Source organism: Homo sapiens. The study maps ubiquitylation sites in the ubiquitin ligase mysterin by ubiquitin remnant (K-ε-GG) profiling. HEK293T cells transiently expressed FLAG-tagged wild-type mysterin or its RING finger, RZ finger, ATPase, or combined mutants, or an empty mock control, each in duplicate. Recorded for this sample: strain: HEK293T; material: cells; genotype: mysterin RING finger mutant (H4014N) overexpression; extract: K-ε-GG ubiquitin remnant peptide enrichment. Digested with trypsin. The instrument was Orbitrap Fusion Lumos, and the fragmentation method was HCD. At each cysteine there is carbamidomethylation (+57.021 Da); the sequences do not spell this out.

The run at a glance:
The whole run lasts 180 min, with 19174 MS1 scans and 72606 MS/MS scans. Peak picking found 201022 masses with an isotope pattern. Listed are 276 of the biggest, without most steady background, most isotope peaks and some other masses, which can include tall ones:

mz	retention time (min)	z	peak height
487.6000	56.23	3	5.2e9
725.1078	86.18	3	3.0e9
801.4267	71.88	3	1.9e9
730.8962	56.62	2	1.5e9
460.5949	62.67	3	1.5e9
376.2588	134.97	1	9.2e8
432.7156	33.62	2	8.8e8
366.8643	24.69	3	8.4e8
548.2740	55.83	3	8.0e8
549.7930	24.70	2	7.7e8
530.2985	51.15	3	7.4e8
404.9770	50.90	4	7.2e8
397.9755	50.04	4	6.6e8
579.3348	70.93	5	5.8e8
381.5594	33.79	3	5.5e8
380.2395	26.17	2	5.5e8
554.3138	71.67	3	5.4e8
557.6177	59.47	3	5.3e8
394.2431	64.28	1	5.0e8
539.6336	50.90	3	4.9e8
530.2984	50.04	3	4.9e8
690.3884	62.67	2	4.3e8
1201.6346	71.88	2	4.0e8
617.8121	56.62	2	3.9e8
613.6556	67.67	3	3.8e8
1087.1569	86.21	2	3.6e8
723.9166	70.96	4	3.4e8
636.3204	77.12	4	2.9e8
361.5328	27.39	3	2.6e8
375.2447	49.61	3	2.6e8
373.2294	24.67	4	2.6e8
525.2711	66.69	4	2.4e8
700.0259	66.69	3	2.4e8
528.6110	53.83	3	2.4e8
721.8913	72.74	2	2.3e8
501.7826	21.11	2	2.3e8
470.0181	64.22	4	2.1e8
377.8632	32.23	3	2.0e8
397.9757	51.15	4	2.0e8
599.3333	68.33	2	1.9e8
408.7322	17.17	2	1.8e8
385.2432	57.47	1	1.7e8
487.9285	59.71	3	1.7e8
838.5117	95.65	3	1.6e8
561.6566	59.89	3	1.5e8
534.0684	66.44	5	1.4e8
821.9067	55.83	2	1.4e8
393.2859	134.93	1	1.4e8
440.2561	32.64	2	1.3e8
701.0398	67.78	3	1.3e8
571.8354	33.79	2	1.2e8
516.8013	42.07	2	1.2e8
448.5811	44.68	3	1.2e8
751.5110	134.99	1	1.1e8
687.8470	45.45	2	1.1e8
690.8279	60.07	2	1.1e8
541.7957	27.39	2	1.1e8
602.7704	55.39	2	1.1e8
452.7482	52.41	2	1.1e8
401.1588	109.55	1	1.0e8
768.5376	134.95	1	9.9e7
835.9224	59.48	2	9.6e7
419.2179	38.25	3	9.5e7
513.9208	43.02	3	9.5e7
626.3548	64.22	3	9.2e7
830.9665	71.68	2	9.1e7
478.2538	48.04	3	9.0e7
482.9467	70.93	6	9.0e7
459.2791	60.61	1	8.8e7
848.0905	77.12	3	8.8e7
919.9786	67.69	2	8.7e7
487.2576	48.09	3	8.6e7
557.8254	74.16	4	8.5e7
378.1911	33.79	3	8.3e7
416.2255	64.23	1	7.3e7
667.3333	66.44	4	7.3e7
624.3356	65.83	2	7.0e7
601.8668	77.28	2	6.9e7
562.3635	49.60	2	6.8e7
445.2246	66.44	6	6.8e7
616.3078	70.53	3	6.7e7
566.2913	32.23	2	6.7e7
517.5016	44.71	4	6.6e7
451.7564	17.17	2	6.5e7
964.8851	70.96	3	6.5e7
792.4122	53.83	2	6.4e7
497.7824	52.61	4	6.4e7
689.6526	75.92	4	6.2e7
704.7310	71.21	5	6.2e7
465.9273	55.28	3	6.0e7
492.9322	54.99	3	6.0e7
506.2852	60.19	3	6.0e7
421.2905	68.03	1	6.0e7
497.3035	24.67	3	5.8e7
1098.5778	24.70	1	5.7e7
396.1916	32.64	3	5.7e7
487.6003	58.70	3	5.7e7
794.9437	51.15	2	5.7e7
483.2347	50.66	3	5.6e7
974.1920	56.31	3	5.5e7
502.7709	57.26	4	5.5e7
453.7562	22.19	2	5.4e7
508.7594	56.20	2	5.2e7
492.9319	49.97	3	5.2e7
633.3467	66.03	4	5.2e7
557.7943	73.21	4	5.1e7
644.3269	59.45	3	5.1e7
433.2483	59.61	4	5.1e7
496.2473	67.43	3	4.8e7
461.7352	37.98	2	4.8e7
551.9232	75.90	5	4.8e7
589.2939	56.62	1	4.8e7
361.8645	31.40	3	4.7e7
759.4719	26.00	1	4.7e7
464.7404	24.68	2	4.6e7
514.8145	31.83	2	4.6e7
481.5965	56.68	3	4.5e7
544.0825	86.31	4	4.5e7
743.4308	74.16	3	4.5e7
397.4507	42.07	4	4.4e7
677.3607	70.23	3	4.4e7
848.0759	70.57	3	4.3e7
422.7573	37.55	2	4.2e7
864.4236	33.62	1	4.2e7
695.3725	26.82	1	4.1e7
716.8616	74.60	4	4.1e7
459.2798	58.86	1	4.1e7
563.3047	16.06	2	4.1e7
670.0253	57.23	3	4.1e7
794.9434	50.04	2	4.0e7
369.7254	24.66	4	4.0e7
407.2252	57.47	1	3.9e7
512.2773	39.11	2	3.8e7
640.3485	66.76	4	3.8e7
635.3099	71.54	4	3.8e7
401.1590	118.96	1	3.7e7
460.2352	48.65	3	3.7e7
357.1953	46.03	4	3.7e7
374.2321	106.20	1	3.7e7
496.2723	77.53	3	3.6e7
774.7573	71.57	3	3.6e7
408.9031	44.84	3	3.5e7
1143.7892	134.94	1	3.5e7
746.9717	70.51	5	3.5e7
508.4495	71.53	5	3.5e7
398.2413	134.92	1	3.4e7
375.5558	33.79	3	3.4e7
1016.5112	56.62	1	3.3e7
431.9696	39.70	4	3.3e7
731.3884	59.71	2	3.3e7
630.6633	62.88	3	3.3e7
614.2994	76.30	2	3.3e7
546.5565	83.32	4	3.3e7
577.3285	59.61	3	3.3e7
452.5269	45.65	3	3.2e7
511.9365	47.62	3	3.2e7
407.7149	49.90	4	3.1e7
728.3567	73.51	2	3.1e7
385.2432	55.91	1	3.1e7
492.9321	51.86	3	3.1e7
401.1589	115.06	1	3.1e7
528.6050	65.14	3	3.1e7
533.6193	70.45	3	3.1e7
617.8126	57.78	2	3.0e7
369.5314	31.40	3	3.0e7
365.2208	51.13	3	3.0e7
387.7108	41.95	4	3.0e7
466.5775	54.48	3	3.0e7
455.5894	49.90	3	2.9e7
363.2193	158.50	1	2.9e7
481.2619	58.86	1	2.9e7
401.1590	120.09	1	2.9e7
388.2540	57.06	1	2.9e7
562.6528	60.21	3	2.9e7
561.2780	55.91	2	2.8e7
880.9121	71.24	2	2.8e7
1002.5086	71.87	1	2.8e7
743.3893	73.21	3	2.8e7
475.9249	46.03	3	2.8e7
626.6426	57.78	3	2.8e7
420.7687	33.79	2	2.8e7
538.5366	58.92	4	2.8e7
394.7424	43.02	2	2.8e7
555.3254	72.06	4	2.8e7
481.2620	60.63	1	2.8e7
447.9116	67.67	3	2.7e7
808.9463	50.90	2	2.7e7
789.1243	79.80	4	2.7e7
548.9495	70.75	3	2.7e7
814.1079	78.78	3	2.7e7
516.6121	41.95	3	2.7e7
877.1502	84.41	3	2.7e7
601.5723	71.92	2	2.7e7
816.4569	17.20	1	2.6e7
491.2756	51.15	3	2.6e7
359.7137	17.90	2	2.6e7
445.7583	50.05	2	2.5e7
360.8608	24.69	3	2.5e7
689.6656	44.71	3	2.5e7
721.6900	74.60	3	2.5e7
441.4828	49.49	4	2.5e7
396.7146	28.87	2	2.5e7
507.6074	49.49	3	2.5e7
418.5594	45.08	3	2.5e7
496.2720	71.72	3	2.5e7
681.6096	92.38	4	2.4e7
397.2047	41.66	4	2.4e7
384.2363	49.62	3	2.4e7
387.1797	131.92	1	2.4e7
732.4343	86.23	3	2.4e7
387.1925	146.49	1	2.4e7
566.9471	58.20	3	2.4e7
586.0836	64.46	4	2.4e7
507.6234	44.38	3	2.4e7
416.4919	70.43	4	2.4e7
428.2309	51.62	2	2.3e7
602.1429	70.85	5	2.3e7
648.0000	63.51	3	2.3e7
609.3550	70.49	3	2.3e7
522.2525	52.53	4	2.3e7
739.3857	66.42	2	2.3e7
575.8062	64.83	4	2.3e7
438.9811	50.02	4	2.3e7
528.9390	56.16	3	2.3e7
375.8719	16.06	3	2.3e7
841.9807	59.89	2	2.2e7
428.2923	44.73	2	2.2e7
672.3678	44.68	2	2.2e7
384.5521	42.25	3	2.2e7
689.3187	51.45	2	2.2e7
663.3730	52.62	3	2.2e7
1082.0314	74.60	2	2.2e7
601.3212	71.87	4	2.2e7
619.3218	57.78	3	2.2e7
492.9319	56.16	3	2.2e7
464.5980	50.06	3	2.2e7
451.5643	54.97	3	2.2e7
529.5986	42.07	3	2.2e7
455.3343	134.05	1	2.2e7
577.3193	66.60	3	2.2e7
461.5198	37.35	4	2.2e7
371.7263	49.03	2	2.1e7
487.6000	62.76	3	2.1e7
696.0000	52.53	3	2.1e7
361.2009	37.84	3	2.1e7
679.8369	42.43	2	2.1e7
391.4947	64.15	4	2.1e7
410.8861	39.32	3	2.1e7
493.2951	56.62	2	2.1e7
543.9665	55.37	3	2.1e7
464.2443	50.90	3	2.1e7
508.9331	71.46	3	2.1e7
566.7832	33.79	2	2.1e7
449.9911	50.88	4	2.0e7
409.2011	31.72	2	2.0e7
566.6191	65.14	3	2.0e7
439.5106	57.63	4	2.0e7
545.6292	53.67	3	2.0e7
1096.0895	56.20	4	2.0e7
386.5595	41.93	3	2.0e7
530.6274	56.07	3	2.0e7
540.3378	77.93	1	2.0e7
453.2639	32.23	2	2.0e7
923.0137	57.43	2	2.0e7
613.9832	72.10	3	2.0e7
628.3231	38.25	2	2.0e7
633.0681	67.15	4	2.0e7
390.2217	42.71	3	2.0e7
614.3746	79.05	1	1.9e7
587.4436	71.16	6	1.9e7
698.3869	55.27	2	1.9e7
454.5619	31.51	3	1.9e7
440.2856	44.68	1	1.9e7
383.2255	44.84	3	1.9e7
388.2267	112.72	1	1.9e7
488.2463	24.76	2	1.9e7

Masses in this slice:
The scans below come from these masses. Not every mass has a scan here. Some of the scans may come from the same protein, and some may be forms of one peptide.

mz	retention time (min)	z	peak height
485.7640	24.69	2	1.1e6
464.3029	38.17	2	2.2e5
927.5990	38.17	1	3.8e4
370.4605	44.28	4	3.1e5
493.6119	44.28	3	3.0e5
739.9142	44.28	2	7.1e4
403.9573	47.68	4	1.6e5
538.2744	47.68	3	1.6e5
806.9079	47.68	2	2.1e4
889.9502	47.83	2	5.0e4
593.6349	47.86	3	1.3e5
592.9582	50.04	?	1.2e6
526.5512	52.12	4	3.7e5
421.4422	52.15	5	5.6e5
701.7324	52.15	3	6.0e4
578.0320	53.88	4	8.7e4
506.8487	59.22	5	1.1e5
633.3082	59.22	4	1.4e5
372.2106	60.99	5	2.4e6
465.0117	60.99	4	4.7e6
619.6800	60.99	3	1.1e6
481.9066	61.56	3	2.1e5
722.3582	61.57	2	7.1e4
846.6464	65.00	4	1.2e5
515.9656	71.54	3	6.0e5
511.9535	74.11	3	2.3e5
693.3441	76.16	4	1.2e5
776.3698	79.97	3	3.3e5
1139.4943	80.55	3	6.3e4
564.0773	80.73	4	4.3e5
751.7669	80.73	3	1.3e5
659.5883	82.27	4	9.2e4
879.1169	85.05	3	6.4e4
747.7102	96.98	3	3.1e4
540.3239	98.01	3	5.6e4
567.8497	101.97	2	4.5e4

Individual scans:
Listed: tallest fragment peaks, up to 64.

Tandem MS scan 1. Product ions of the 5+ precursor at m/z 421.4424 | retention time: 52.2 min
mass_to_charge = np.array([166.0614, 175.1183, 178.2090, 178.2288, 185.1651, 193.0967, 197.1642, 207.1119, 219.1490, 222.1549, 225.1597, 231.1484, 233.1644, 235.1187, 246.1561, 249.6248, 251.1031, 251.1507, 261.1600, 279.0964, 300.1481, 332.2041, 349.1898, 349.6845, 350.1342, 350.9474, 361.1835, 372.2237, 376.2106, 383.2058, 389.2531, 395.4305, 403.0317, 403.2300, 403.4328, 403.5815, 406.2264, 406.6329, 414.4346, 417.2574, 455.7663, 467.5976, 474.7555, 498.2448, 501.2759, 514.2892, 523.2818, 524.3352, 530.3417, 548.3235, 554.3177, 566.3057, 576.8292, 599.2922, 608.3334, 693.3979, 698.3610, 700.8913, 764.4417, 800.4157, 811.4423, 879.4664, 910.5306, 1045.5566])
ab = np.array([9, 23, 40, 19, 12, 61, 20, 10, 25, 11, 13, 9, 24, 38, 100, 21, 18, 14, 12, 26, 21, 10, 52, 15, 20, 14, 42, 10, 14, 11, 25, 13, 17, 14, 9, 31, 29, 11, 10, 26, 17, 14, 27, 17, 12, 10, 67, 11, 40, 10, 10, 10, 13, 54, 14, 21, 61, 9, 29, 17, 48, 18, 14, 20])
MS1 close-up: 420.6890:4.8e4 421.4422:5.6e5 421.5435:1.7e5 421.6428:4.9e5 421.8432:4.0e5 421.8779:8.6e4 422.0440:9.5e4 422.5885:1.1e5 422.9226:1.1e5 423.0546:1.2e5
Interpreted peaks:
- y1, 175.1183
- y2, 246.1561
- y3, 361.1835
- y4, 498.2448
- y4++, 249.6248
- y5, 599.2922
- y5++, 300.1481
- y6, 698.3610
- y6++, 349.6845
- y7, 811.4423
- y7++, 406.2264
- y8++, 474.7555
- y9, 1045.5566
- y9++, 523.2818
- y9+++, 349.1898
- y11++, 608.3334
- b3, 389.2531
- b2-NH3, 225.1597
- internal IF-CO, 233.1644
- internal PH, 235.1187
- internal HL, 251.1507
- internal IF, 261.1600
- internal PHLVT, 548.3235
Top candidate: KIFVGTK[GG]GIPHLVTHDAR
How sure: fairly high, 85%
Competing matches: K[GG]IFVGTKGIPHLVTHDAR, very low, 15%
Same sequence; the site is what is uncertain.

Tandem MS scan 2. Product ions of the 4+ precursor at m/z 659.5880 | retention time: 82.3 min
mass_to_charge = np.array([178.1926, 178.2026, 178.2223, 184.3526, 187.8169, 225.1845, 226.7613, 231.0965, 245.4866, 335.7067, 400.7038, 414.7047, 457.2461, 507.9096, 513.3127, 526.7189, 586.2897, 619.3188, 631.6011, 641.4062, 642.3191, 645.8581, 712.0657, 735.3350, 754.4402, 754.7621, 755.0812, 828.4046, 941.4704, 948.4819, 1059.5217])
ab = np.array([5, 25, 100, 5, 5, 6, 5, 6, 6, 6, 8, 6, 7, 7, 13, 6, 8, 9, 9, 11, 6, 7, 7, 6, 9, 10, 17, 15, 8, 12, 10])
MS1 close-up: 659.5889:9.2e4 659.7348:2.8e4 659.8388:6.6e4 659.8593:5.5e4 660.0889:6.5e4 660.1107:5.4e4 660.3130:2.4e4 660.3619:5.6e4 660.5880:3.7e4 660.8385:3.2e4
Interpreted peaks:
- y5, 619.3188
- y7, 948.4819
- b5, 642.3191
- b6, 828.4046
- b6++, 414.7047
- b7, 941.4704
- b9++, 586.2897
- y8-NH3, 1059.5217
Top candidate: LQDREWLTELFQQSK[GG]VNMQK
How sure: fairly high, 90%
Competing matches: none close

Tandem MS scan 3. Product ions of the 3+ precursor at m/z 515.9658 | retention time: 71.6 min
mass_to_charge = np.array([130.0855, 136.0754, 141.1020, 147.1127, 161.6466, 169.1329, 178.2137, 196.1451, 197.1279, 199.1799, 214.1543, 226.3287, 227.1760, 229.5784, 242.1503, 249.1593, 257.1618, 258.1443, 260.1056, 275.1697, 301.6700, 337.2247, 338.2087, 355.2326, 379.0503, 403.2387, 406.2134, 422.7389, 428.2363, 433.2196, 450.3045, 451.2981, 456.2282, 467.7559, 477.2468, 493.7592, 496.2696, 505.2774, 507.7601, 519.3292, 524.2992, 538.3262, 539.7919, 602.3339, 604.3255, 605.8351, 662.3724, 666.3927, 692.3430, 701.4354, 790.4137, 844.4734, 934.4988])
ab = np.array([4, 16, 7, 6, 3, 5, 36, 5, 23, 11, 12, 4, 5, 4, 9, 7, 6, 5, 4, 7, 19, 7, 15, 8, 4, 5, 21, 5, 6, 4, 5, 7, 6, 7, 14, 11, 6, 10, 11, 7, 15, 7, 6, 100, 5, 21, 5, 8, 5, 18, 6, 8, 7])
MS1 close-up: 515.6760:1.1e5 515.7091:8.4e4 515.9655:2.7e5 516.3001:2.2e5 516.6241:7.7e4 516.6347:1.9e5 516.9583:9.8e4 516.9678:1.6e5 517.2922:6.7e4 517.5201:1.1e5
Interpreted peaks:
- y1, 147.1127
- y2, 275.1697
- y3, 406.2134
- y4, 505.2774
- y5, 602.3339
- y5++, 301.6700
- y6, 844.4734
- y6++, 422.7389
- y7++, 496.2696
- y8++, 539.7919
- b2, 242.1503
- b3, 355.2326
- y1-NH3, 130.0855
- y2-H2O, 257.1618
- y2-NH3, 258.1443
- b3-H2O, 337.2247
- b3-NH3, 338.2087
- b4-H2O, 450.3045
- b4-NH3, 451.2981
- b5-NH3, 538.3262
- a2, 214.1543
- internal PV-CO, 169.1329
- internal PV, 197.1279
- internal LL-CO, 199.1799
- internal LL, 227.1760
- internal MQ, 260.1056
- internal PVMQ, 456.2282
- internal SFK[GG], 477.2468
Top candidate: QLLLSFK[GG]PVMQK
How sure: high, 99%
Competing matches: none close

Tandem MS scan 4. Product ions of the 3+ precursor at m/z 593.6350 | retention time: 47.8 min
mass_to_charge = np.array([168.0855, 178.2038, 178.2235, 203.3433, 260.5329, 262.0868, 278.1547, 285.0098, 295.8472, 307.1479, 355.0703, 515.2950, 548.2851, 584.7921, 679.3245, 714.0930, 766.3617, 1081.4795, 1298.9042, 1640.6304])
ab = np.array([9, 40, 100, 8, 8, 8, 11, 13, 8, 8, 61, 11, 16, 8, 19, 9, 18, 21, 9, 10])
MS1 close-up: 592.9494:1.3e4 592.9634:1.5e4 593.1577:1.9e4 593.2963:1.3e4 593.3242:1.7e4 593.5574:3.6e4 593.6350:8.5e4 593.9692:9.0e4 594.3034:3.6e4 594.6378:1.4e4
Interpreted peaks:
- y2, 278.1547
- y5, 548.2851
- y6, 679.3245
- y7, 766.3617
- y10, 1081.4795
Top candidate: IQTLK[GG]SNNSMAQAMK
How sure: fairly high, 90%
Competing matches: none close

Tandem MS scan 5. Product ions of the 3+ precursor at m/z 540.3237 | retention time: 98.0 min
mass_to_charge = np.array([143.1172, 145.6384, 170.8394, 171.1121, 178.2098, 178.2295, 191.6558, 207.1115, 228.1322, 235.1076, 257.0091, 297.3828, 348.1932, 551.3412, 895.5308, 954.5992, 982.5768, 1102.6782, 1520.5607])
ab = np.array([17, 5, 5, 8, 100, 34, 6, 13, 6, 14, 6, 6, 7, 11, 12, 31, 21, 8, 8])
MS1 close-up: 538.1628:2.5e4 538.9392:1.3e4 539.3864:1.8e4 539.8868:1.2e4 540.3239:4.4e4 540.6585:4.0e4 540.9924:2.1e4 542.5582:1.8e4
Interpreted peaks:
- y7, 954.5992
- y8++, 551.3412
- b2, 171.1121
- a2, 143.1172
- internal LSF, 348.1932
Top candidate: GLSFLFPLLK[GG]LEK
How sure: low, 55%
Competing matches: GLSFLFPLLKLEK[GG], very low, 35%
Same sequence; the site is what is uncertain.

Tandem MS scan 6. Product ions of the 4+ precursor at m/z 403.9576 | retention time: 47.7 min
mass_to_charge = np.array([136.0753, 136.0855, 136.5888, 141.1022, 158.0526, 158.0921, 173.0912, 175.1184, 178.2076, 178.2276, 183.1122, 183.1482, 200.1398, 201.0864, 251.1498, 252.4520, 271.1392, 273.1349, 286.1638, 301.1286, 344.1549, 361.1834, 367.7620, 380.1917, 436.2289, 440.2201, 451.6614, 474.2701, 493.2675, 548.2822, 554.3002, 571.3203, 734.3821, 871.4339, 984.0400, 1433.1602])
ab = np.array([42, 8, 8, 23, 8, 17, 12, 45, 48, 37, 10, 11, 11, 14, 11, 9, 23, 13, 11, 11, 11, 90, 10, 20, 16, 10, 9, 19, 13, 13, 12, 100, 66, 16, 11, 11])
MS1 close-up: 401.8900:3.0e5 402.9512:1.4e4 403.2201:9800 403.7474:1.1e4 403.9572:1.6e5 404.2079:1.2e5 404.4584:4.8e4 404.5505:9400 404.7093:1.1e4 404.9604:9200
Interpreted peaks:
- y1, 175.1184
- y3, 361.1834
- y4, 474.2701
- y5, 571.3203
- y5++, 286.1638
- y6, 734.3821
- y7, 871.4339
- y7++, 436.2289
- b7++, 440.2201
- y1-NH3, 158.0921
- y3-NH3, 344.1549
- y5-NH3, 554.3002
- y9-H2O++, 548.2822
- internal AE-CO, 173.0912
- internal AE, 201.0864
- internal LH, 251.1498
- internal HY-CO, 273.1349
- internal HY, 301.1286
- internal ELH, 380.1917
- immonium Y, 136.0753
Top candidate: GK[GG]AEELHYPLGER
How sure: high, 99%
Competing matches: none close

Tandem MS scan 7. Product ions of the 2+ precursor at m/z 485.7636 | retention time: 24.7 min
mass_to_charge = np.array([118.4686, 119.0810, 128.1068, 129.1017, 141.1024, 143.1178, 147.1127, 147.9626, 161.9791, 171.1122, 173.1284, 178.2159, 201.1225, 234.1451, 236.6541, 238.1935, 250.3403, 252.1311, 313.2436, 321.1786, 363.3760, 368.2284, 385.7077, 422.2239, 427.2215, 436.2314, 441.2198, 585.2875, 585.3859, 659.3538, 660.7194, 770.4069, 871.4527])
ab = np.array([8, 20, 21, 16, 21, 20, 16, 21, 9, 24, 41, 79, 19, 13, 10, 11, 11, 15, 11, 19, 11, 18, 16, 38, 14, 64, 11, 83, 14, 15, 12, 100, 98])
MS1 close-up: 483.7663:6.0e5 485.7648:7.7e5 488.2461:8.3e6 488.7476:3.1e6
Interpreted peaks: no ion series assigned
Top candidate: no reliable match

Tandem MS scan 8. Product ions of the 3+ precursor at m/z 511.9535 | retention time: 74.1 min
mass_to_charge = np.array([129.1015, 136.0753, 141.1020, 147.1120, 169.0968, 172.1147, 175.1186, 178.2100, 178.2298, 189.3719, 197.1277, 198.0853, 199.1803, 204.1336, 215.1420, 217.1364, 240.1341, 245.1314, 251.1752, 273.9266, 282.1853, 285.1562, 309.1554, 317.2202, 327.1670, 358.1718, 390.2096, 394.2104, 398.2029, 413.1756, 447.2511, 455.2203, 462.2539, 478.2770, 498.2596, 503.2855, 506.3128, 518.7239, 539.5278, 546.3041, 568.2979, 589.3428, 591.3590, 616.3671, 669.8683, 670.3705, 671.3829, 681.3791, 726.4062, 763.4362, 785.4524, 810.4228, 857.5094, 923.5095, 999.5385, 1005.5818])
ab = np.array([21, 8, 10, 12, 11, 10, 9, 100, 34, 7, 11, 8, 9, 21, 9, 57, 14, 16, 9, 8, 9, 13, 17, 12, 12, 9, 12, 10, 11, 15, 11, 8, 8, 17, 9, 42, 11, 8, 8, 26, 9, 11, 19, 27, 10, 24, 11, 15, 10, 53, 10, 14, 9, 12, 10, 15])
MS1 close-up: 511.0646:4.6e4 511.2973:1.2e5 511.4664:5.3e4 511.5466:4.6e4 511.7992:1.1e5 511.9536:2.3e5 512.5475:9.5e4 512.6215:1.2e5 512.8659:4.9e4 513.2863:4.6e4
Interpreted peaks:
- y1, 147.1120
- y2, 204.1336
- y3, 317.2202
- y5, 503.2855
- y6, 616.3671
- y7, 763.4362
- y8, 1005.5818
- b2, 245.1314
- y1-H2O, 129.1015
- a2, 217.1364
- internal LGN, 285.1562
Top candidate: MLGNIK[GG]FIGELGK
How sure: high, 99%
Competing matches: none close
Another precursor seems to contribute: KISSIQSIVPALEIANAHR, 4+, precursor 512.55. Ions: y1 175.1186, y5 568.2979, y6 681.3791, y7 810.4228, b8 857.5094, y8 923.5095

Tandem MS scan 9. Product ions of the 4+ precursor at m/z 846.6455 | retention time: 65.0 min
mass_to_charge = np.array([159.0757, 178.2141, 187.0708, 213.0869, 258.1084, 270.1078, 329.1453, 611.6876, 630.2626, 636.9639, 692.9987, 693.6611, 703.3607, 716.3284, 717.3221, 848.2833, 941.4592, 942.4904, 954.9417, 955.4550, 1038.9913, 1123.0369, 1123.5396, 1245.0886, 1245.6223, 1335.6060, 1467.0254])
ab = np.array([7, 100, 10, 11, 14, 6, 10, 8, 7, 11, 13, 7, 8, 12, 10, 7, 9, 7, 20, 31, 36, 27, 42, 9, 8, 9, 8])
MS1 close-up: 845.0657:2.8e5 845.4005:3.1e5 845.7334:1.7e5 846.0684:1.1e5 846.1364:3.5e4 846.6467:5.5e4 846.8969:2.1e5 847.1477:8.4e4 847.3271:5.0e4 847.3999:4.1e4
Interpreted peaks:
- y8, 941.4592
- y17++, 954.9417
- y17+++, 636.9639
- y19++, 1038.9913
- y19+++, 692.9987
- y21++, 1123.0369
- b2, 187.0708
- b3, 258.1084
- b4, 329.1453
- y27-NH3++, 1335.6060
- a2, 159.0757
- internal GPD, 270.1078
- y21++ 13C, 1123.5396
Top candidate: DAAAGPDVGAAGDAPAPAPNK[GG]DGDAGVGSGHWELR
How sure: low, 60%
Competing matches: none close

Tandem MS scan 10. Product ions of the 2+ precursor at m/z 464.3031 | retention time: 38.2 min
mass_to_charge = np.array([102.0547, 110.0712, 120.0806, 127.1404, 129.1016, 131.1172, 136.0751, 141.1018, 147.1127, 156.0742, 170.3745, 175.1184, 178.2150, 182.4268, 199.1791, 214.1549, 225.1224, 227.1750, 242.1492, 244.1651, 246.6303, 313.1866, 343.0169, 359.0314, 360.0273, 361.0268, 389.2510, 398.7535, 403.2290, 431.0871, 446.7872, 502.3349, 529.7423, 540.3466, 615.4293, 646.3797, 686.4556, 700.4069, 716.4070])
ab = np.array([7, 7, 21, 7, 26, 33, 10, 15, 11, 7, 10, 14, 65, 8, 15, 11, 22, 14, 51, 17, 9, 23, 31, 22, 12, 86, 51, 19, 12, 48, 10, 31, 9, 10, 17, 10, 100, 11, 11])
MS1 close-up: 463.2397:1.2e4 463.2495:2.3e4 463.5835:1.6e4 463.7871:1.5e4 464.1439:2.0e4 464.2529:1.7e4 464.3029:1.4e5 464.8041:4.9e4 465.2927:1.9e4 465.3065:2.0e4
Interpreted peaks:
- y1, 147.1127
- y2, 389.2510
- y3, 502.3349
- y5, 686.4556
- b2, 242.1492
- b3, 313.1866
- y1-H2O, 129.1016
- b2-NH3, 225.1224
- a2, 214.1549
- internal AIIK[GG], 540.3466
Top candidate: LQAIIK[GG]K
How sure: high, 98%
Competing matches: none close

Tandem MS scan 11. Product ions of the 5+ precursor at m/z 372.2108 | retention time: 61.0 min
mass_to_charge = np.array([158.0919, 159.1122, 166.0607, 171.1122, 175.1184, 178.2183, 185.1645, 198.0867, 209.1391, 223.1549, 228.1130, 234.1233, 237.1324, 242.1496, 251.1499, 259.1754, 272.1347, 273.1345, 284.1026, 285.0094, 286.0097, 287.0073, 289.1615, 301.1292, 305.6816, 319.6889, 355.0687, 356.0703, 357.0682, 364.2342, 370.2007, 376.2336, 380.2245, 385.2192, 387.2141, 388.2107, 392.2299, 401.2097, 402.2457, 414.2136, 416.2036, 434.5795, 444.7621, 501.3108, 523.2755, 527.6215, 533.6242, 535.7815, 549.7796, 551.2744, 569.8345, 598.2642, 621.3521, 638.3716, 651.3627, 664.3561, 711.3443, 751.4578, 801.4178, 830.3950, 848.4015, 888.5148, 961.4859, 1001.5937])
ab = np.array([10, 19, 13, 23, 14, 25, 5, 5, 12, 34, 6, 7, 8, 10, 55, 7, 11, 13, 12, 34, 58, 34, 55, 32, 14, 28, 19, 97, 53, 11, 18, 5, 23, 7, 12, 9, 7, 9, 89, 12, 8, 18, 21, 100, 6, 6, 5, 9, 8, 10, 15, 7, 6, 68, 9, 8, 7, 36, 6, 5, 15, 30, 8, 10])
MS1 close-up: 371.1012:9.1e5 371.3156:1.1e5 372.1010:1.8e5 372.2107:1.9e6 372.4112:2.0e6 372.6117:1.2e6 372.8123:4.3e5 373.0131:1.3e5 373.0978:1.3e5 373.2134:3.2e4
Interpreted peaks:
- y1, 175.1184
- y3, 289.1615
- y4, 402.2457
- y5, 501.3108
- y6, 638.3716
- y6++, 319.6889
- y7, 751.4578
- y7++, 376.2336
- y8, 888.5148
- y8++, 444.7621
- y9, 1001.5937
- y10++, 569.8345
- y10+++, 380.2245
- y11++, 651.3627
- y11+++, 434.5795
- b2, 171.1122
- b3, 242.1496
- y1-NH3, 158.0919
- y3-NH3, 272.1347
- y4-NH3, 385.2192
- y6-NH3, 621.3521
- internal HV-CO, 209.1391
- internal HL-CO, 223.1549
- internal HV, 237.1324
- internal HL, 251.1499
- internal YH-CO, 273.1345
- internal YH, 301.1292
- internal LHI, 364.2342
- internal HLH, 388.2107
- internal YHL, 414.2136
- internal YHLH, 551.2744
Top candidate: LGAQSVYHLHIHVLGGR
How sure: high, 99%
Competing matches: none close

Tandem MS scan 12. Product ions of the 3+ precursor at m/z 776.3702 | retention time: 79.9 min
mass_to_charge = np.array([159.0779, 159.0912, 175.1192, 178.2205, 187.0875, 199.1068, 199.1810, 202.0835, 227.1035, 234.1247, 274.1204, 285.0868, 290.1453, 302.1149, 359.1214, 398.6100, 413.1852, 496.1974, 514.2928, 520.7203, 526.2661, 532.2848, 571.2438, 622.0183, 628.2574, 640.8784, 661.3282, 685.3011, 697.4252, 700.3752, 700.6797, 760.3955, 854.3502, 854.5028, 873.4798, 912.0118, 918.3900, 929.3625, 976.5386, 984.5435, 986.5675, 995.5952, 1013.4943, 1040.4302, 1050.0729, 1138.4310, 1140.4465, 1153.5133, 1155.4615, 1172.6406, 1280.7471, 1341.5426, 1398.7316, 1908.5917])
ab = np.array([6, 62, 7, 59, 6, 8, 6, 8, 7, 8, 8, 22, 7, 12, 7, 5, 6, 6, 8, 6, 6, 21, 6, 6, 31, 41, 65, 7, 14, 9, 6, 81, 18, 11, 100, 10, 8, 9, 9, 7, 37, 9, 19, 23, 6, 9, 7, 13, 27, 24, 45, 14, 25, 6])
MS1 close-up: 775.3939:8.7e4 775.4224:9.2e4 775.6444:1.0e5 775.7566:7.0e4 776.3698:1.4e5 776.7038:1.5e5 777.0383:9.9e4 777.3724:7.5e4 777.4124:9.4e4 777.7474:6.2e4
Interpreted peaks:
- y1, 175.1192
- y2, 290.1453
- y3, 532.2848
- y4, 661.3282
- y5, 760.3955
- y6, 873.4798
- y7, 986.5675
- y8, 1172.6406
- y10, 1398.7316
- y16++, 1013.4943
- b2, 302.1149
- b5, 571.2438
- b6, 685.3011
- b8, 929.3625
- b10, 1155.4615
- b11, 1341.5426
- b10-NH3, 1138.4310
- a2, 274.1204
- internal PT, 199.1068
- internal PE, 227.1035
- internal NED, 359.1214
- internal PEW, 413.1852
- internal PEWI, 526.2661
- internal PTANED, 628.2574
- immonium W, 159.0912
Top candidate: WDPTANEDPEWILVEK[GG]DR
How sure: high, 99%
Competing matches: none close

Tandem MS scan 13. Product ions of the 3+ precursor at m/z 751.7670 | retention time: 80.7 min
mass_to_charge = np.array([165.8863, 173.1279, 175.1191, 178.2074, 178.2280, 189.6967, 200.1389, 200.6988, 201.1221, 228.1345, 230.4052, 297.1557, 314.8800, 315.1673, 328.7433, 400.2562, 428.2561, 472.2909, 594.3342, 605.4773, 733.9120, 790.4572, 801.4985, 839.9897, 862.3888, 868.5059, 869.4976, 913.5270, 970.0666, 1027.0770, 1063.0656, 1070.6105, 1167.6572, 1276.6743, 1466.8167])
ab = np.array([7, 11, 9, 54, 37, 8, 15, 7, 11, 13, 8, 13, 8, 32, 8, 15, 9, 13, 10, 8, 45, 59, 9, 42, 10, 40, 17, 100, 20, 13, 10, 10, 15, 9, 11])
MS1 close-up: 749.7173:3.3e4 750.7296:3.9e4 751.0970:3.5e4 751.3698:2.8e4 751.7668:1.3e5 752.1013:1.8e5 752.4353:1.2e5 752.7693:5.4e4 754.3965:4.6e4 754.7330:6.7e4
Interpreted peaks:
- y1, 175.1191
- y4, 472.2909
- y7, 868.5059
- y10, 1167.6572
- y12, 1466.8167
- y12++, 733.9120
- y13++, 790.4572
- y14++, 839.9897
- y15++, 913.5270
- y16++, 970.0666
- y17++, 1027.0770
- y18++, 1070.6105
- b2, 201.1221
- b3, 315.1673
- b4, 428.2561
- y4-NH3++, 228.1345
- b3-H2O, 297.1557
- a2, 173.1279
- a4, 400.2562
Top candidate: LSNIFVIGK[GG]GNKPWISLPR
How sure: fairly high, 95%
Competing matches: none close

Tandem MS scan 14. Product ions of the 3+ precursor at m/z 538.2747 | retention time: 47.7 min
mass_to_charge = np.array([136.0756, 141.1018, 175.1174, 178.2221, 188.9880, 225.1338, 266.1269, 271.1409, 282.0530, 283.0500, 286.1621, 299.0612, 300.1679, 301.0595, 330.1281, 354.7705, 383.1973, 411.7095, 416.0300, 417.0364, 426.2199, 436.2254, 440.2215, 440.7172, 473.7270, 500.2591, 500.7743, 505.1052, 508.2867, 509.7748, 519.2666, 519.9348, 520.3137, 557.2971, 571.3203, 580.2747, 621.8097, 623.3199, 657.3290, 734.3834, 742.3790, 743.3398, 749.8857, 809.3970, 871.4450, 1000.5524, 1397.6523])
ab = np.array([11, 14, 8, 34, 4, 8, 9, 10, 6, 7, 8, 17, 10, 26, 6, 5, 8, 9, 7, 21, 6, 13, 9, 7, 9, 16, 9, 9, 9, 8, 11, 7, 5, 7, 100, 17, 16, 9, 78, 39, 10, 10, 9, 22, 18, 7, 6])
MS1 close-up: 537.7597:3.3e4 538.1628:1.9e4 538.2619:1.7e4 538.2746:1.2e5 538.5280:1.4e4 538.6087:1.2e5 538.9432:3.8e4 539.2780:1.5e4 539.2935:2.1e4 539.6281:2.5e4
The same neutral mass as scan 6, in a different charge state and at about the same time. The peaks in common include that scan's b7++, y1, y5, y5++, y6, y7 and y7++.
Interpreted peaks:
- y1, 175.1174
- y5, 571.3203
- y5++, 286.1621
- y6, 734.3834
- y7, 871.4450
- y7++, 436.2254
- y9++, 557.2971
- y10++, 621.8097
- y11++, 657.3290
- y12+++, 519.2666
- b2, 300.1679
- b6, 742.3790
- b7++, 440.2215
- internal AEE, 330.1281
- immonium Y, 136.0756
Top candidate: GK[GG]AEELHYPLGER
How sure: high, 99%
Competing matches: none close

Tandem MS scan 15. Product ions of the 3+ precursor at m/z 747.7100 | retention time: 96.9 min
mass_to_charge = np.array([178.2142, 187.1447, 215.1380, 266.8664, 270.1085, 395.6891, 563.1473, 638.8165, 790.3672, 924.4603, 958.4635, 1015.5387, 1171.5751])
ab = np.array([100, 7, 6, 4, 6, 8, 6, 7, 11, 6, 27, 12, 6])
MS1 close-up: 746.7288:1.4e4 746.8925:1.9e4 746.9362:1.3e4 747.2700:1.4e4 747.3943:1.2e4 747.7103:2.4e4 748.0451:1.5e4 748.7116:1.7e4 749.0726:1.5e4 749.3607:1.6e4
Interpreted peaks:
- y7, 790.3672
- y7++, 395.6891
- y9, 958.4635
- b8, 924.4603
- a3, 270.1085
Top candidate: [Gln->pyro-Glu]-QDAVK[GG]DLGVFIPAPMAQGMR
How sure: low, 60%
Competing matches: none close

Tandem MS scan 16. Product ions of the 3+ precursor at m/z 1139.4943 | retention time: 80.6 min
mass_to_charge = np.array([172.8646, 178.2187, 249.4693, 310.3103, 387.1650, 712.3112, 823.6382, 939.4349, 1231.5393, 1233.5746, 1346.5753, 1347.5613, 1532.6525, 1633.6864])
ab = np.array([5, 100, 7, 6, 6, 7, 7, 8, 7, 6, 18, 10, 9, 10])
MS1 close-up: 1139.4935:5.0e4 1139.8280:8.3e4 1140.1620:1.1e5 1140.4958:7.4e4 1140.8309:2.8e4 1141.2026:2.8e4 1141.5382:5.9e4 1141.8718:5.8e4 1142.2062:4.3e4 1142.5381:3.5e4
Interpreted peaks:
- y5, 712.3112
- y7, 939.4349
- y9, 1231.5393
- y10, 1346.5753
- y11, 1532.6525
- y12, 1633.6864
- b3-NH3, 387.1650
Top candidate: QQFVEYDK[GG]NSDDTVTWDEYNIQMYDR
How sure: low, 60%
Competing matches: none close

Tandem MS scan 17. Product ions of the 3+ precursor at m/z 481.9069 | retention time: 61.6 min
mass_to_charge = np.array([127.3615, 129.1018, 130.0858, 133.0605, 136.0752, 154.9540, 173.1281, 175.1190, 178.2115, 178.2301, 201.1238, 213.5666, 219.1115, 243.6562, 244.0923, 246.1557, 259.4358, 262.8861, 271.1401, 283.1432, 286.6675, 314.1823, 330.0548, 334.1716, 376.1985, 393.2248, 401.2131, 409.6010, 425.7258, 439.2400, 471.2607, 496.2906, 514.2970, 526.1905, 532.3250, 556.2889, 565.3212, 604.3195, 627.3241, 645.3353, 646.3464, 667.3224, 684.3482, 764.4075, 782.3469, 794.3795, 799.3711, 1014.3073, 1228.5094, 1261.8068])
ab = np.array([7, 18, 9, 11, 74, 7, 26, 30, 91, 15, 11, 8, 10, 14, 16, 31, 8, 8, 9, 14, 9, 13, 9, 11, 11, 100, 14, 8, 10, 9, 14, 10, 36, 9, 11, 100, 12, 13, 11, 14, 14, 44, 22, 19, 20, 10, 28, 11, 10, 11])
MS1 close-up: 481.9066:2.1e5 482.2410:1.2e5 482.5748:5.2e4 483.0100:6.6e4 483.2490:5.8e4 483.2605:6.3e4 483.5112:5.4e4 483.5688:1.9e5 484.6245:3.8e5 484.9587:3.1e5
Interpreted peaks:
- y1, 175.1190
- y2, 246.1557
- y3, 393.2248
- y4, 556.2889
- y5, 684.3482
- y6, 799.3711
- b2, 314.1823
- b3, 401.2131
- b4, 514.2970
- b5, 645.3353
- y3-NH3, 376.1985
- y5-NH3, 667.3224
- y6-NH3, 782.3469
- b4-H2O, 496.2906
- b5-H2O, 627.3241
- internal SL-CO, 173.1281
- internal SL, 201.1238
- internal FA, 219.1115
- internal DQ, 244.0923
- immonium Y, 136.0752
Top candidate: AK[GG]SLMDQYFAR
How sure: high, 99%
Competing matches: none close

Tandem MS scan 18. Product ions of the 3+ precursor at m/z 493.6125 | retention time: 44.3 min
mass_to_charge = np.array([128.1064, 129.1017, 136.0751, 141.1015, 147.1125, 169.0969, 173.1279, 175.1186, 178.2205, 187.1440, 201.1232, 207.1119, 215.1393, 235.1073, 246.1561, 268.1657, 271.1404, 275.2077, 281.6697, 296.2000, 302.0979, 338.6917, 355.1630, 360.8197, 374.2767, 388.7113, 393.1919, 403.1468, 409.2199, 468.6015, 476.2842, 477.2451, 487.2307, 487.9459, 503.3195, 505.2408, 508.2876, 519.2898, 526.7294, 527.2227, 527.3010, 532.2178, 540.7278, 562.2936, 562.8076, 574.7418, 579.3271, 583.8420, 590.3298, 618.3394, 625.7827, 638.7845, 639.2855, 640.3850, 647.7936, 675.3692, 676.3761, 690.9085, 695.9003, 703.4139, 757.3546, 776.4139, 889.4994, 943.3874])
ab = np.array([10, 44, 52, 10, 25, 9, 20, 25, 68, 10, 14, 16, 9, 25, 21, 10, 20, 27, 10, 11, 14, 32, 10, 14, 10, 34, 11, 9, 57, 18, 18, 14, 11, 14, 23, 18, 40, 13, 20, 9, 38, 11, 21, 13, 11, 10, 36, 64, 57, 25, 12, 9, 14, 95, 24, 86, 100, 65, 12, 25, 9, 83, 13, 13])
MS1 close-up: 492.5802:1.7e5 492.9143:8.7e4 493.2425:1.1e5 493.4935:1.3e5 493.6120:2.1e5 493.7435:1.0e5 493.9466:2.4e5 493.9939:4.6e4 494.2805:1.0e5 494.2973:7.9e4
Interpreted peaks:
- y1, 147.1125
- y2, 275.2077
- y3, 374.2767
- y4, 503.3195
- y6, 675.3692
- y7, 776.4139
- y7++, 388.7113
- y8, 889.4994
- b3, 519.2898
- b4, 590.3298
- b5, 703.4139
- y1-H2O, 129.1017
- internal GDE, 302.0979
- internal TGDE, 403.1468
- internal K[GG]YA, 477.2451
- immonium Y, 136.0751
Top candidate: LK[GG]YALTGDEVKK
How sure: high, 99%
Competing matches: none close
Another precursor seems to contribute: KHNNCMASHLTPAVYAR, 4+, precursor 493.24. Ions: y1 175.1186, y2 246.1561, y3 409.2199, y4 508.2876, y5 579.3271, y6 676.3761, b8 943.3874

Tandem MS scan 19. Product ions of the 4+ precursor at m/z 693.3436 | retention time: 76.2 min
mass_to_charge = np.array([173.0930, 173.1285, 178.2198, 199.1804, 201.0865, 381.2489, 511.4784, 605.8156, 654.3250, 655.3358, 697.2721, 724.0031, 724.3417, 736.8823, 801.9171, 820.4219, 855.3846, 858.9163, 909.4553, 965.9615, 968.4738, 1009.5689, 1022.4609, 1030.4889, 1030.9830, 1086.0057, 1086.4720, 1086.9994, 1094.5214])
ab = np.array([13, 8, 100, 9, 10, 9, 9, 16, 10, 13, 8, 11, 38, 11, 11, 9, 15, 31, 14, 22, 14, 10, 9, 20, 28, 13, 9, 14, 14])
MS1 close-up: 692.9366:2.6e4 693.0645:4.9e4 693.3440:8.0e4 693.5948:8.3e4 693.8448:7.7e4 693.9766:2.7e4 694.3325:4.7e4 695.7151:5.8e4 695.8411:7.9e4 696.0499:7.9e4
Interpreted peaks:
- y7, 855.3846
- y8, 968.4738
- y9++, 605.8156
- y10++, 655.3358
- y11++, 736.8823
- y13++, 858.9163
- y15++, 965.9615
- y16++, 1030.4889
- y17++, 1094.5214
- b2, 201.0865
- y17-NH3++, 1086.0057
- a2, 173.0930
- y16++ 13C, 1030.9830
Top candidate: EALLGVQEDVDEYVK[GG]LGHEEQQK
How sure: fairly high, 90%
Competing matches: none close

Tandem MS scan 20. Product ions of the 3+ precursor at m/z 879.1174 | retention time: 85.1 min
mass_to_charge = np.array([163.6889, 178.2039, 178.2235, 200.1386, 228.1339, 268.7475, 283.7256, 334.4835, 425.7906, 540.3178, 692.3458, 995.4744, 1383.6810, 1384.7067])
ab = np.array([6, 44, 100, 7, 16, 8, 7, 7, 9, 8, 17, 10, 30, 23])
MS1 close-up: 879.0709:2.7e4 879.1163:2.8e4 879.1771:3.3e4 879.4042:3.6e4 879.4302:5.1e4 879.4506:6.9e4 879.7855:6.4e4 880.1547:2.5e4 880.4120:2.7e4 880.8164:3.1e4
Interpreted peaks:
- y11, 1383.6810
- y11++, 692.3458
- b2, 228.1339
- a2, 200.1386
Top candidate: NIIQQAIDAGEVPSYNAFVK[GG]ESK
How sure: low, 45%
Competing matches: NIIQQAIDAGEVPSYNAFVKESK[GG], very low, 15%
Same sequence; the site is what is uncertain.

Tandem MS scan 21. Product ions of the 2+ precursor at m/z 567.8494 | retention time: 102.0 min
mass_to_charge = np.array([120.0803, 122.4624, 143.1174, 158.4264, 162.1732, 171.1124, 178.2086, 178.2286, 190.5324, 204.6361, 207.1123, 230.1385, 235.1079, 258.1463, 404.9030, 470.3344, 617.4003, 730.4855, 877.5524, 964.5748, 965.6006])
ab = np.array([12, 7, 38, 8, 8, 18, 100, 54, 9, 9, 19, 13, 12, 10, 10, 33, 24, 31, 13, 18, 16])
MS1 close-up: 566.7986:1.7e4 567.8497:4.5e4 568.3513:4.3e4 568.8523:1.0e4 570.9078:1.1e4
Interpreted peaks:
- y4, 470.3344
- y5, 617.4003
- y6, 730.4855
- y7, 877.5524
- y8, 964.5748
- b2, 171.1124
- b3, 258.1463
- a2, 143.1174
- internal SF-CO, 207.1123
- internal SF, 235.1079
- immonium F, 120.0803
Top candidate: GLSFLFPLLK
How sure: high, 99%
Competing matches: none close

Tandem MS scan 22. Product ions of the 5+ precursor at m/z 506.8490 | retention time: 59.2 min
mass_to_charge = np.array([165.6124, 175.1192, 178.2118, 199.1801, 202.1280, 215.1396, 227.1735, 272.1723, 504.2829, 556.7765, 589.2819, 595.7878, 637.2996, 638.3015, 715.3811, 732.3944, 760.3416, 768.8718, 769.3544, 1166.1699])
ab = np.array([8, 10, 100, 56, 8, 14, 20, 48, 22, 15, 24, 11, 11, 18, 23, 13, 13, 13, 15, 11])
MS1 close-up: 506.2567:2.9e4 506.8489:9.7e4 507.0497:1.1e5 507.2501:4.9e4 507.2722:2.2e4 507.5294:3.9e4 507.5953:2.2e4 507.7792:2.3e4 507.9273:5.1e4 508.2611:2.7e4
Interpreted peaks:
- y1, 175.1192
- y3, 504.2829
- y5, 732.3944
- y8++, 556.7765
- y9++, 638.3015
- y11++, 768.8718
- b2, 227.1735
- y5-NH3, 715.3811
- y11-NH3++, 760.3416
- a2, 199.1801
Top candidate: IIEIHQEMFNYNEHEVSK[GG]R
How sure: fairly high, 90%
Competing matches: none close

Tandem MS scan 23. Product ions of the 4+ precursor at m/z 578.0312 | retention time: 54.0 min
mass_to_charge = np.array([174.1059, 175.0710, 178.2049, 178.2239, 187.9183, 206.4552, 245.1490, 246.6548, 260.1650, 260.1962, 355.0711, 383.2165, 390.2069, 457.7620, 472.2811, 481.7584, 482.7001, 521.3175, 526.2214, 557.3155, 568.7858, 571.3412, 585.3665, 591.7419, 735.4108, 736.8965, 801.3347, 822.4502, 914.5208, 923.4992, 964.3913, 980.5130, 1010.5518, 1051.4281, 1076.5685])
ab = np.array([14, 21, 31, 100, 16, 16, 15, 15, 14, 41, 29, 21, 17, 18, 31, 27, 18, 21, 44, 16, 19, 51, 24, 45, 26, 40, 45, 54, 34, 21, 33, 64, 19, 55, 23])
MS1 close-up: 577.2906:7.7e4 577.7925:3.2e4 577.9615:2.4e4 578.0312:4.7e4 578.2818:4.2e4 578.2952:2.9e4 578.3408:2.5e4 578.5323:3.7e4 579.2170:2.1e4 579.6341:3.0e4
Interpreted peaks:
- y3, 383.2165
- y6, 801.3347
- y7, 964.3913
- y7++, 482.7001
- y8, 1051.4281
- y8++, 526.2214
- y9++, 591.7419
Top candidate: IKVSK[GG]ASADLMSYCEEHAR
How sure: low, 45%
Competing matches: IK[GG]VSKASADLMSYCEEHAR, low, 45%
Same sequence; the site is what is uncertain.

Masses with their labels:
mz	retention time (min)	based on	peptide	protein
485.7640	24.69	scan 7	unknown	-
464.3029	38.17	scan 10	LQAIIK[GG]K	RCN2
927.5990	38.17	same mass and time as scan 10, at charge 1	LQAIIK[GG]K	RCN2
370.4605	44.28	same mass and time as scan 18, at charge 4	LK[GG]YALTGDEVKK	RPS4X (or a close relative)
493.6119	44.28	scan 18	LK[GG]YALTGDEVKK	RPS4X (or a close relative)
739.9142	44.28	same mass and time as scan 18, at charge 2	LK[GG]YALTGDEVKK	RPS4X (or a close relative)
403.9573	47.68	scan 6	GK[GG]AEELHYPLGER	RCN2
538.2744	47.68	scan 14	GK[GG]AEELHYPLGER	RCN2
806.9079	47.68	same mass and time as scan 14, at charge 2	GK[GG]AEELHYPLGER	RCN2
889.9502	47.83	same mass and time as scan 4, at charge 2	IQTLK[GG]SNNSMAQAMK	CHMP2A
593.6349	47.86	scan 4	IQTLK[GG]SNNSMAQAMK	CHMP2A
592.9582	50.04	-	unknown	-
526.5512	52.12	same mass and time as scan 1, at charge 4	KIFVGTK[GG]GIPHLVTHDAR (site uncertain)	RPS4X
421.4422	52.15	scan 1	KIFVGTK[GG]GIPHLVTHDAR (site uncertain)	RPS4X
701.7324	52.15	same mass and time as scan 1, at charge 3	KIFVGTK[GG]GIPHLVTHDAR (site uncertain)	RPS4X
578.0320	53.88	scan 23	IKVSK[GG]ASADLMSYCEEHAR (site uncertain)	GNG12
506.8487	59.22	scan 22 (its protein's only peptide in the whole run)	IIEIHQEMFNYNEHEVSK[GG]R	PRPF39 (rests on one peptide)
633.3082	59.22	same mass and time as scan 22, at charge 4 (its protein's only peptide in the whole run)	IIEIHQEMFNYNEHEVSK[GG]R	PRPF39 (rests on one peptide)
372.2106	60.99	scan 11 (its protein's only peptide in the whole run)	LGAQSVYHLHIHVLGGR	HINT2 (rests on one peptide)
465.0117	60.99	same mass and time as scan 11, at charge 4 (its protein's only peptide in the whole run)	LGAQSVYHLHIHVLGGR	HINT2 (rests on one peptide)
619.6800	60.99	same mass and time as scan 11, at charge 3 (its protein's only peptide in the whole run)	LGAQSVYHLHIHVLGGR	HINT2 (rests on one peptide)
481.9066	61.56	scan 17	AK[GG]SLMDQYFAR	EIF4G2
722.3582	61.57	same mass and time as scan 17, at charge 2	AK[GG]SLMDQYFAR	EIF4G2
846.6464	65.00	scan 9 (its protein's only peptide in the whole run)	DAAAGPDVGAAGDAPAPAPNK[GG]DGDAGVGSGHWELR (uncertain)	DGAT1, if the peptide is right (rests on one peptide)
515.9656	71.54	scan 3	QLLLSFK[GG]PVMQK	EIF4G2
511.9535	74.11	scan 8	MLGNIK[GG]FIGELGK	EIF4G2
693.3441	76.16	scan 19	EALLGVQEDVDEYVK[GG]LGHEEQQK	RCN2
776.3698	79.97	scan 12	WDPTANEDPEWILVEK[GG]DR	RCN2
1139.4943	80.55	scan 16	QQFVEYDK[GG]NSDDTVTWDEYNIQMYDR (uncertain)	RCN2, if the peptide is right
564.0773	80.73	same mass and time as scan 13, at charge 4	LSNIFVIGK[GG]GNKPWISLPR	RPS4X
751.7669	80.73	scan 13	LSNIFVIGK[GG]GNKPWISLPR	RPS4X
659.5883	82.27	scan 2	LQDREWLTELFQQSK[GG]VNMQK	EIF4G2
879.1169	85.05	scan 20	NIIQQAIDAGEVPSYNAFVK[GG]ESK (only a guess)	DNAJC9, if the peptide is right
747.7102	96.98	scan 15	[Gln->pyro-Glu]-QDAVK[GG]DLGVFIPAPMAQGMR (uncertain)	EIF4G2, if the peptide is right
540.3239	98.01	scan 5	GLSFLFPLLK[GG]LEK (site uncertain)	EIF4G2
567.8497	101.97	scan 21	GLSFLFPLLK	EIF4G2

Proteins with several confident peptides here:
- Scans 1, 13 and 18: 3 peptides of Small ribosomal subunit protein eS4, X isoform (RPS4X, P62701). These scans cover residues 52-63, 128-145 and 222-240 of its 263 residues. 1 of the peptides could also come from a close relative.
- Scans 2, 3, 5, 8, 17 and 21: 6 peptides of Eukaryotic translation initiation factor 4 gamma 2 (EIF4G2, P78344). These scans cover residues 207-219, 270-280, 684-703, 723-735 and 807-818 of its 907 residues. Scan 15 may belong here too.
- Scans 6, 10, 12, 14 and 19: 4 peptides of Reticulocalbin-2 (RCN2, Q14257). These scans cover residues 23-35, 42-64, 66-72 and 217-234 of its 317 residues. Scan 16 may belong here too.